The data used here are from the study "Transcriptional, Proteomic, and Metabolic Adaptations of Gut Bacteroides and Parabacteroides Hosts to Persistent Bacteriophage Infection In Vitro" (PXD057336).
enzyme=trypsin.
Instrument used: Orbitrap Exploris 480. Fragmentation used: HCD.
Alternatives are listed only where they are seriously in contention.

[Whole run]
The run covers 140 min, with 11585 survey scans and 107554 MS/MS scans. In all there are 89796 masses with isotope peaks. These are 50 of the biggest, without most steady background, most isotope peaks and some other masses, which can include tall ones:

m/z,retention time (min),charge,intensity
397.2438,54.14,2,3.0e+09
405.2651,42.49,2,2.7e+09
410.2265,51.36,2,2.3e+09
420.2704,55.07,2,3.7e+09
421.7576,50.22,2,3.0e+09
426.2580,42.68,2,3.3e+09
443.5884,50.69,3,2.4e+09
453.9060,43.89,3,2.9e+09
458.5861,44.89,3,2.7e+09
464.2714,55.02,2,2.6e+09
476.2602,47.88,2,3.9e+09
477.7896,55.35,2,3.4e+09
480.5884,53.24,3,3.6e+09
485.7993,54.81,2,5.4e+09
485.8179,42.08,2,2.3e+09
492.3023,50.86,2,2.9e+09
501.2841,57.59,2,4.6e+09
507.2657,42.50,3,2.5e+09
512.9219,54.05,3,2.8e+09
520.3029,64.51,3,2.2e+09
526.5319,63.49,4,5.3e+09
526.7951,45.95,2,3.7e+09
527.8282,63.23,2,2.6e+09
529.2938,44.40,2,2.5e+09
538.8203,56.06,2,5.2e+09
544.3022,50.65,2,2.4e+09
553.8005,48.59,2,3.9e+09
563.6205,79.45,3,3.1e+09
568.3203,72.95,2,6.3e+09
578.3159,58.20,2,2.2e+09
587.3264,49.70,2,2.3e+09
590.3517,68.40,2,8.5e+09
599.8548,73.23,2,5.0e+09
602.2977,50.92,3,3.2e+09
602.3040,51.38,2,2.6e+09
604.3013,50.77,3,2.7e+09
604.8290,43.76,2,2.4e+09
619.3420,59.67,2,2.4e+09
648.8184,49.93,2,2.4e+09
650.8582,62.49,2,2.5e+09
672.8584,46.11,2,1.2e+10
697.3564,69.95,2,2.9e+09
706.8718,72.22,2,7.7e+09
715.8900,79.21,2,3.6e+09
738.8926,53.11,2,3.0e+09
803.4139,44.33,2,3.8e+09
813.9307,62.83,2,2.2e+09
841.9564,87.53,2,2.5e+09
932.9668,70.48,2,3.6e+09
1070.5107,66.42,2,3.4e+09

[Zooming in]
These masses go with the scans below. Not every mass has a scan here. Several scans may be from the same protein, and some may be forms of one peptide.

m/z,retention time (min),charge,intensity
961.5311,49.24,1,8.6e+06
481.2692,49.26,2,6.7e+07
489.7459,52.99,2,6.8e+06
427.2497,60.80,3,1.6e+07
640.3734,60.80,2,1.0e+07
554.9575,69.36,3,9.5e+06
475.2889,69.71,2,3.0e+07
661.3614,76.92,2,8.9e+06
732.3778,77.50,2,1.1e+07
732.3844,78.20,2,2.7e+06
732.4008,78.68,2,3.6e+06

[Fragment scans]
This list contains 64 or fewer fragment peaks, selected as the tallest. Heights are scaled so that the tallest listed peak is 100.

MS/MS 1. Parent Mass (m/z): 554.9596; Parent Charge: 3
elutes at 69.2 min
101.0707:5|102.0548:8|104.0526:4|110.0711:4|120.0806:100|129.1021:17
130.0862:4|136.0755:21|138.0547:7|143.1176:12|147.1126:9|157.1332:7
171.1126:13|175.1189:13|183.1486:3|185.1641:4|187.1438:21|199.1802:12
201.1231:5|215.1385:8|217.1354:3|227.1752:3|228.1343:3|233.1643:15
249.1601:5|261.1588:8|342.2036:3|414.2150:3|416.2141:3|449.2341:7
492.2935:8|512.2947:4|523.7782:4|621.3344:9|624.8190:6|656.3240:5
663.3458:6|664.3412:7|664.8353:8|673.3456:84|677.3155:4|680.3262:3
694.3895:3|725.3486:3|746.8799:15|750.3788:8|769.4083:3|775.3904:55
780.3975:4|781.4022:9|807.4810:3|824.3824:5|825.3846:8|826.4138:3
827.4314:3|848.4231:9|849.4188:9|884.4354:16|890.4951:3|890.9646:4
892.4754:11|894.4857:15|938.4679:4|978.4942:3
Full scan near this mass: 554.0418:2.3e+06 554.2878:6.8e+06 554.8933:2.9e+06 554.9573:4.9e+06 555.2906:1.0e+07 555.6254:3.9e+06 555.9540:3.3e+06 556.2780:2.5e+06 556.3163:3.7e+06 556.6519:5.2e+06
Annotation: 175.12 is y1 +R, 492.29 is y4 +GFI, 621.33 is y5 +E, 750.38 is y6 +E, 978.49 is y8 +EV, 624.82 is y10^2 +NR, 673.35 is y11^2 +P, 449.23 is y11^3, 746.88 is y12^2 +F, 775.39 is y13^2 +G, 171.11 is b2 +LG, 664.34 is y11-18^2, 664.84 is y11-17^2, 143.12 is a2, 233.16 is int(FI-28), 261.16 is int(FI), 102.05 is imm. E, 120.08 is imm. F
Candidate sequences:
* LGFPNREVEEGFIR - 99%

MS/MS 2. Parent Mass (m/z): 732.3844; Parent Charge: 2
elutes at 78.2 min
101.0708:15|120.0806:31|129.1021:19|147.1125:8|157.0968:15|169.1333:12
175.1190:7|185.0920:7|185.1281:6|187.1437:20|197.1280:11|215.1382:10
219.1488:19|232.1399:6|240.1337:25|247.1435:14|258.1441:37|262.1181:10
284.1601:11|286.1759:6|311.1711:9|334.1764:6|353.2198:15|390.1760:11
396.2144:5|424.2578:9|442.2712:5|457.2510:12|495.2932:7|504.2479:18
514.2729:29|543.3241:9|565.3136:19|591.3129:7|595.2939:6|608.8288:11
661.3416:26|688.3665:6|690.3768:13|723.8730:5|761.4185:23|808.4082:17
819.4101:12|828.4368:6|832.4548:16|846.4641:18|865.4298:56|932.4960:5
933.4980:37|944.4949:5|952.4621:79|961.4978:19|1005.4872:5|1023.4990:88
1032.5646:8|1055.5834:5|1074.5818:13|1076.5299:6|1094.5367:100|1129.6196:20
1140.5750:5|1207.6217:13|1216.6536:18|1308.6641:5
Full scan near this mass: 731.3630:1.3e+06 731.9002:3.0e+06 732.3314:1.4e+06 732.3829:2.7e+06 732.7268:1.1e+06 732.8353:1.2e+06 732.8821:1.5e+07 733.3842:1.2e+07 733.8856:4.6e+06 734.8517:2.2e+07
Annotation: 147.11 is y1 +K, 761.42 is y6, 832.45 is y7 +A, 961.50 is y8 +E, 1074.58 is y9 +L, 262.12 is b2 +FN, 390.18 is b3 +Q, 129.10 is y1-18, 258.14 is y2-17, 101.07 is imm. Q, 120.08 is imm. F
Candidate sequences:
* FNQLEAPFEIQK - 90%
Probably mixed in: GVTIAASGFFGPQGR [z=2] - 157.10 is b2, 175.12 is y1, 232.14 is y2, 457.25 is y4, 514.27 is y5, 661.34 is y6, 808.41 is y7, 865.43 is y8, 952.46 is y9, 1023.50 is y10, 1094.54 is y11, 1207.62 is y12, 1308.66 is y13

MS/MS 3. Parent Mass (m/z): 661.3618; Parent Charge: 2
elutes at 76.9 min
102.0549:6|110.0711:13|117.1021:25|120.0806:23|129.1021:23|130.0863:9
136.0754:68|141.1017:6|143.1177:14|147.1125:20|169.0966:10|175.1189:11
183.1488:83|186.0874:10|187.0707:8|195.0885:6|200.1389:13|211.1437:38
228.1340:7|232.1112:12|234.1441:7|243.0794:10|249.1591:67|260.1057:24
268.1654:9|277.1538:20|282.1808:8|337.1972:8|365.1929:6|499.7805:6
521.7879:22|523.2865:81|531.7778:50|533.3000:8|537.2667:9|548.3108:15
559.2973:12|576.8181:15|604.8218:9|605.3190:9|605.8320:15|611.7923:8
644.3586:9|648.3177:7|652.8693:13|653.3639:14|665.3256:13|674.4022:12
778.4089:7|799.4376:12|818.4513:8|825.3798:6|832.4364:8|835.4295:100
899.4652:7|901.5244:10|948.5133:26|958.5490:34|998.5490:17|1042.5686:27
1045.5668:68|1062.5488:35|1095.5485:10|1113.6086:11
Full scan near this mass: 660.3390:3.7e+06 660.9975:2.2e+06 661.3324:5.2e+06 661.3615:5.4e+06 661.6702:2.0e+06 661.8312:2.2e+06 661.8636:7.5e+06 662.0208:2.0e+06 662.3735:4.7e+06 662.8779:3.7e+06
Annotation: 147.11 is y1 +K, 537.27 is y4 +NFE, 665.33 is y5 +Q, 778.41 is y6 +I, 835.43 is y7 +G, 948.51 is y8 +I, 1045.57 is y9 +P, 523.29 is y9^2, 604.82 is y10^2 +Y, 277.15 is b2 +IY, 129.10 is y1-18, 130.09 is y1-17, 249.16 is a2, 183.15 is int(PI-28), 211.14 is int(PI), 268.17 is int(PIG), 102.05 is imm. E, 120.08 is imm. F, 136.08 is imm. Y, 605.32 is y10^2 M+1
Candidate sequences:
* IYPIGIQNFEK - 99%

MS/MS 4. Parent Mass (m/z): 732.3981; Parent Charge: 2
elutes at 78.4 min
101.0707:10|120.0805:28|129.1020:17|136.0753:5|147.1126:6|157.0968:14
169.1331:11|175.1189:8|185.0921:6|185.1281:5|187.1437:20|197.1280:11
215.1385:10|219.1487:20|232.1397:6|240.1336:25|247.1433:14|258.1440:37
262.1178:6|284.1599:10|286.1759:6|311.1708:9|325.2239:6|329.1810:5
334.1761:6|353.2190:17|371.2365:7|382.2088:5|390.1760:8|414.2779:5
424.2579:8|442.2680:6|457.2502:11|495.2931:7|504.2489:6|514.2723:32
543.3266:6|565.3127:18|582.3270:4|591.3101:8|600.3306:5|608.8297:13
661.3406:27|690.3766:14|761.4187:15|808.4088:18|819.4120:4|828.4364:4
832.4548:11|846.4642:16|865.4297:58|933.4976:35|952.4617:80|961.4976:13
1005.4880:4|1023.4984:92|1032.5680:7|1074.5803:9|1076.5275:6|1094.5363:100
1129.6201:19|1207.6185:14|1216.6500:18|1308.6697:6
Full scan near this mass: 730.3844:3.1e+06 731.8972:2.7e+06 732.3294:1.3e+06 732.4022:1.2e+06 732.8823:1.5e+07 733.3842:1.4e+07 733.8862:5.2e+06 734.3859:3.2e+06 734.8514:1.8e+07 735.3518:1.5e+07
Annotation: 147.11 is y1 +K, 761.42 is y6, 832.45 is y7 +A, 961.50 is y8 +E, 1074.58 is y9 +I, 262.12 is b2 +FN, 129.10 is y1-18, 258.14 is y2-17, 101.07 is imm. Q, 120.08 is imm. F
Candidate sequences:
* FNKIEAPFEIQK - 90%
* FVSPVSGVVTSVER via the M+1 peak - 5%
More than one sequence is compatible with the scan.
Probably mixed in: GVTIAASGFFGPQGR [z=2] - 157.10 is b2, 175.12 is y1, 232.14 is y2, 442.27 is b5, 457.25 is y4, 514.27 is y5, 600.33 is b7, 661.34 is y6, 808.41 is y7, 865.43 is y8, 952.46 is y9, 1023.50 is y10, 1094.54 is y11, 1207.62 is y12, 1308.67 is y13

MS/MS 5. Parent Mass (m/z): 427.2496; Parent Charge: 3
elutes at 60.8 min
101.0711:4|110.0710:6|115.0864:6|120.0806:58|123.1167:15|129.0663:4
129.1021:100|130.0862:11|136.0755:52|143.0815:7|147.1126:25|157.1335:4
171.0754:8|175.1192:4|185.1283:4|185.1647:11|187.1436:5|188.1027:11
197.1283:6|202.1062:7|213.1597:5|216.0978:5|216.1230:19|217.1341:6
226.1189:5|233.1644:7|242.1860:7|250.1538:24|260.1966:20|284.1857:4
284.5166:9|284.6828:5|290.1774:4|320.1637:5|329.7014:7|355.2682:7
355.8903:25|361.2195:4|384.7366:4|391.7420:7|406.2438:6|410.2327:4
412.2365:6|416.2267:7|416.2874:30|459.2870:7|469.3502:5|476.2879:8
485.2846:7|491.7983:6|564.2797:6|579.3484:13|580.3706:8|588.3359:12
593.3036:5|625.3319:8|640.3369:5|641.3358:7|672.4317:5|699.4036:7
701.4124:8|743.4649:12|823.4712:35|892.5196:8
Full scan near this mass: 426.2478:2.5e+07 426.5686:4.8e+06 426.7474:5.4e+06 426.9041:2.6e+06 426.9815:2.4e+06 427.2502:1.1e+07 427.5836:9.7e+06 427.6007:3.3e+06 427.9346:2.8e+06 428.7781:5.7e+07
Annotation: 147.11 is y1 +K, 260.20 is y2 +L, 416.29 is y4 +GV, 579.35 is y5 +Y, 290.18 is y5^2, 823.47 is y7 +PF, 412.24 is y7^2, 476.29 is y8^2 +K, 216.10 is b2 +NT, 129.10 is y1-18, 130.09 is y1-17, 242.19 is y2-18, 188.10 is a2, 564.28 is int(PFYGV), 120.08 is imm. F, 136.08 is imm. Y
Candidate sequences:
* NTLKPFYGVLK - 99%

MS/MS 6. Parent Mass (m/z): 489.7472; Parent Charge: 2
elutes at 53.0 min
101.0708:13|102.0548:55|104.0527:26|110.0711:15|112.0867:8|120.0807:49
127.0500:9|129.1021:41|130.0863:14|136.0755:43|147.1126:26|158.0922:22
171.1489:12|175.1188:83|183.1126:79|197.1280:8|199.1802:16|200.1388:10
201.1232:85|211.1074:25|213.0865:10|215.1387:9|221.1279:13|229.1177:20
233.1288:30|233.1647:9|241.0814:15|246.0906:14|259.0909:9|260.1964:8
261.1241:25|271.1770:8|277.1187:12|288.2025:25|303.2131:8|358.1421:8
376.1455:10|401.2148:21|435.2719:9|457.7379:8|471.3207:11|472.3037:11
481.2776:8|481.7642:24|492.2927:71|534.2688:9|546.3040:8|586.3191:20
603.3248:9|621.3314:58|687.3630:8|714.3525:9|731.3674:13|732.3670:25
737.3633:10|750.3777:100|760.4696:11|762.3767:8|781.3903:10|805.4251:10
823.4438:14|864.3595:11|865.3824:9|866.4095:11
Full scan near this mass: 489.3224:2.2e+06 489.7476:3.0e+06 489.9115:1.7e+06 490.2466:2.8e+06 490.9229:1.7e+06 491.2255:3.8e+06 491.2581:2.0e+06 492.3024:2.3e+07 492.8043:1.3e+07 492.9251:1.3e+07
Against scan 1, this peptide measures about 684.38 Da lighter. The peaks in common include that scan's y1, y4, y5 and y6.
Annotation: 175.12 is y1 +R, 288.20 is y2 +I, 435.27 is y3 +F, 492.29 is y4 +G, 621.33 is y5 +E, 750.38 is y6 +E, 229.12 is b2 +EV, 158.09 is y1-17, 271.18 is y2-17, 603.32 is y5-18, 732.37 is y6-18, 211.11 is b2-18, 102.05 is a1, 201.12 is a2, 241.08 is int(EE-18), 259.09 is int(EE), 112.09 is imm. R-17, 120.08 is imm. F
Candidate sequences:
* EVEEGFIR - 99%

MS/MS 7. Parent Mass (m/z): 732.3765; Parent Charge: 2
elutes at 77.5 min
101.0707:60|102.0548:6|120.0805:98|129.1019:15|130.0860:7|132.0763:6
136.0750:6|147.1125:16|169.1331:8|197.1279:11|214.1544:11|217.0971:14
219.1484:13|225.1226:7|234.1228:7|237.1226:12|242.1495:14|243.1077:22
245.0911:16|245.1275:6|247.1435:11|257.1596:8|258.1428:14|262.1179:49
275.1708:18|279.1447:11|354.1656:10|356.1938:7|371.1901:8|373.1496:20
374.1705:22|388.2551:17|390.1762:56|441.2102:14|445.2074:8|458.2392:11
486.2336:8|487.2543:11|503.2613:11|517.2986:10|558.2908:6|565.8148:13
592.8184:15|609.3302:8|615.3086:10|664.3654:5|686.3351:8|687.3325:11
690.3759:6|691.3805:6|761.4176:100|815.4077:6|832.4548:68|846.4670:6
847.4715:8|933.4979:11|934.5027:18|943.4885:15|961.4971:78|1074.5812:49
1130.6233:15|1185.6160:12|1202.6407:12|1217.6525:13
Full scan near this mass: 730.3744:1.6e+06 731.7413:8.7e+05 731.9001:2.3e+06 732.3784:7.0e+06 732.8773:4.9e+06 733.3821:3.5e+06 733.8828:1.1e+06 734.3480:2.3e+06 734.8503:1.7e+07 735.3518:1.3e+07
The same precursor as scan 2. Recurring here: scan 2's b2, b3, y1, y6, y7, y8 and y9.
Annotation: 147.11 is y1 +K, 275.17 is y2 +Q, 388.26 is y3 +I, 517.30 is y4 +E, 664.37 is y5 +F, 761.42 is y6 +P, 832.45 is y7 +A, 961.50 is y8 +E, 1074.58 is y9 +L, 1202.64 is y10 +Q, 262.12 is b2 +FN, 390.18 is b3 +Q, 503.26 is b4 +L, 129.10 is y1-18, 130.09 is y1-17, 257.16 is y2-18, 258.14 is y2-17, 943.49 is y8-18, 1185.62 is y10-17, 592.82 is y10-18^2, 245.09 is b2-17, 373.15 is b3-17, 486.23 is b4-17, 234.12 is a2, 214.15 is int(QL-28), 242.15 is int(QL), 243.11 is int(NQ), 245.13 is int(PF), 356.19 is int(NQL), 371.19 is int(QLE), 374.17 is int(PFE), 445.21 is int(EAPF), 487.25 is int(PFEI), 615.31 is int(PFEIQ), 101.07 is imm. Q, 102.05 is imm. E, 120.08 is imm. F
Candidate sequences:
* FNQLEAPFEIQK - 99%

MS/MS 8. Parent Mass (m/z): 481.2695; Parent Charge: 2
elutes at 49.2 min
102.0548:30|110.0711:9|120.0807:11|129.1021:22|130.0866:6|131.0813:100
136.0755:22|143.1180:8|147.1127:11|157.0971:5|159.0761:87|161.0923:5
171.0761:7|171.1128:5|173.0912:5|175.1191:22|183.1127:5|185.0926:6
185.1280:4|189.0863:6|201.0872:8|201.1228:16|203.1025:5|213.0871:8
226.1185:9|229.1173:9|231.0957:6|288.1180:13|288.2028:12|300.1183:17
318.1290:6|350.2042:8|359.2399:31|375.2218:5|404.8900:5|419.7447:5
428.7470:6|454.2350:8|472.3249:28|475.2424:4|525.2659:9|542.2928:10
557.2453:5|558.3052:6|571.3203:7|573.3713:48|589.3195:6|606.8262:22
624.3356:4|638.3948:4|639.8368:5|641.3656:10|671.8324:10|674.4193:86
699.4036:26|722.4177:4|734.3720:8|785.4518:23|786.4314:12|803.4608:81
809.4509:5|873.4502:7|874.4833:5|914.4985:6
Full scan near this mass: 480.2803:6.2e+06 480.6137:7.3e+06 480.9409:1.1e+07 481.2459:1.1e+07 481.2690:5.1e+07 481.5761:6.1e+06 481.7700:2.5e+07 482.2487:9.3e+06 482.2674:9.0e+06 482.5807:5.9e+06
Annotation: 175.12 is y1 +R, 288.20 is y2 +L, 359.24 is y3 +A, 472.32 is y4 +L, 573.37 is y5 +T, 674.42 is y6 +T, 803.46 is y7 +E, 159.08 is b2 +SA, 288.12 is b3 +E, 785.45 is y7-18, 786.43 is y7-17, 428.75 is y8-18^2, 131.08 is a2, 173.09 is int(AE-28), 185.09 is int(TT-18), 185.13 is int(LA), 201.09 is int(AE), 203.10 is int(TT), 213.09 is int(ET-18), 231.10 is int(ET), 102.05 is imm. E
Candidate sequences:
* SAETTLALR - 99%
Probably mixed in: KALDNVTPQVEVK [z=3] - 147.11 is y1, 375.22 is y3, 542.29 is b5, 641.37 is b6, 699.40 is y6

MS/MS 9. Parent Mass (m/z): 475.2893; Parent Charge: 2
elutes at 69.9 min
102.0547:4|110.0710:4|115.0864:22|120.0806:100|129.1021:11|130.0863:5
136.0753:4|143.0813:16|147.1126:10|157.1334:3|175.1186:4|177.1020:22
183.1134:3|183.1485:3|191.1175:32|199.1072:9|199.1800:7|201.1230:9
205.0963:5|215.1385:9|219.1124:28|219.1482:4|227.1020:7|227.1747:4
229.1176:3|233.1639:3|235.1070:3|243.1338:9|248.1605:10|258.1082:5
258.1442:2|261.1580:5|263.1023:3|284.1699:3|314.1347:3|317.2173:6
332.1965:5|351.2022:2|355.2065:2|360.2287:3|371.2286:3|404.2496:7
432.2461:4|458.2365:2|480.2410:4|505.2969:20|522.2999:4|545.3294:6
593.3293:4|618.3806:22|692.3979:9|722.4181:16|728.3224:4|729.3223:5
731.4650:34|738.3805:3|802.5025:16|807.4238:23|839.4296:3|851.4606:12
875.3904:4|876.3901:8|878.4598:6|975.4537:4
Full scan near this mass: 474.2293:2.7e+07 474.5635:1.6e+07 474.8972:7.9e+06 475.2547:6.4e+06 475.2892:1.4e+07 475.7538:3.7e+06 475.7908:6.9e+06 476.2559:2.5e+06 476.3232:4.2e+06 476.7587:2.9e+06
Annotation: 147.11 is y1 +K, 248.16 is y2 +T, 404.25 is y4 +GV, 505.30 is y5 +T, 618.38 is y6 +L, 731.47 is y7 +L, 802.50 is y8 +A, 219.11 is b2 +FA, 332.20 is b3 +L, 129.10 is y1-18, 130.09 is y1-17, 191.12 is a2, 183.11 is int(VT-18), 199.18 is int(LL-28), 201.12 is int(VT), 215.14 is int(LT), 227.17 is int(LL), 258.14 is int(TGV), 371.23 is int(LTGV), 120.08 is imm. F
Candidate sequences:
* FALLTGVTK - 99%
Probably mixed in: AADFLDGIK [z=2] - 143.08 is b2, 258.11 is b3, 317.22 is y3, 432.25 is y4, 545.33 is y5, 692.40 is y6, 807.42 is y7, 878.46 is y8

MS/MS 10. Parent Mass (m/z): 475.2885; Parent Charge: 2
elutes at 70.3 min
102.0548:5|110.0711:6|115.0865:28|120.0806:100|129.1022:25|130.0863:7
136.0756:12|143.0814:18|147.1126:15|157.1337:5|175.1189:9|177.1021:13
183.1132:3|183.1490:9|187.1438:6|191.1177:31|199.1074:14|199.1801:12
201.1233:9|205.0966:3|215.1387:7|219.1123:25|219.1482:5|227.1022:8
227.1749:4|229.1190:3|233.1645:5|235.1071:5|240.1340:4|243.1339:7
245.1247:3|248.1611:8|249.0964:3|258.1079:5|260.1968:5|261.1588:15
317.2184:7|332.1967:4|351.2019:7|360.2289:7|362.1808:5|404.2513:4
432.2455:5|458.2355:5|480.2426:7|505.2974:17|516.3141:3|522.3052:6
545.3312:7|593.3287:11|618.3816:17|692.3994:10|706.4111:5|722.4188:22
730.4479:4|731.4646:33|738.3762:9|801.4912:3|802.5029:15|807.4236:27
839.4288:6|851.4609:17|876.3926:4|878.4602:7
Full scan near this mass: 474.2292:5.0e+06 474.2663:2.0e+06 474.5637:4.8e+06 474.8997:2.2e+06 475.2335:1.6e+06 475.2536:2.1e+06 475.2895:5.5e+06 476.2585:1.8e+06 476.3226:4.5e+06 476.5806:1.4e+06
Same precursor as scan 9 and at about the same time. Shared peaks include that scan's b3, y1, y2, y4, y5, y6, y7 and y8.
Annotation: 147.11 is y1 +K, 248.16 is y2 +T, 404.25 is y4 +GV, 505.30 is y5 +T, 618.38 is y6 +L, 731.46 is y7 +L, 802.50 is y8 +A, 219.11 is b2 +FA, 332.20 is b3 +L, 129.10 is y1-18, 130.09 is y1-17, 191.12 is a2, 120.08 is imm. F
Candidate sequences:
* FALLTGVTK - 99%

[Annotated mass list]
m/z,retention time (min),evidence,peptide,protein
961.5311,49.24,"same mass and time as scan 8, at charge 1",SAETTLALR,Putative AAA-ATPase (A0A6N2UJU7)
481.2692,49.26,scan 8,SAETTLALR,Putative AAA-ATPase (A0A6N2UJU7)
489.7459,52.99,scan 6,EVEEGFIR,Putative AAA-ATPase (A0A6N2UJU7)
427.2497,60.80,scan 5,NTLKPFYGVLK,Putative AAA-ATPase (A0A6N2UJU7)
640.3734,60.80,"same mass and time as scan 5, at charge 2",NTLKPFYGVLK,Putative AAA-ATPase (A0A6N2UJU7)
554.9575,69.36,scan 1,LGFPNREVEEGFIR,Putative AAA-ATPase (A0A6N2UJU7)
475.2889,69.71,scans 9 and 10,FALLTGVTK,Putative AAA-ATPase (A0A6N2UJU7)
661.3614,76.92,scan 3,IYPIGIQNFEK,Putative AAA-ATPase (A0A6N2UJU7)
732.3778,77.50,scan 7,FNQLEAPFEIQK,Putative AAA-ATPase (A0A6N2UJU7)
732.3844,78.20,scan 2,FNQLEAPFEIQK,Putative AAA-ATPase (A0A6N2UJU7)
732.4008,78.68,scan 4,FNKIEAPFEIQK,a variant or close relative of Putative AAA-ATPase (A0A6N2UJU7)

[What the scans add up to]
- Scans 1, 2, 3, 4, 5, 6, 7, 8, 9 and 10: 8 peptides of Putative AAA-ATPase (BILFYP9_02128, A0A6N2UJU7, Bacteroides intestinalis) or of its close relatives.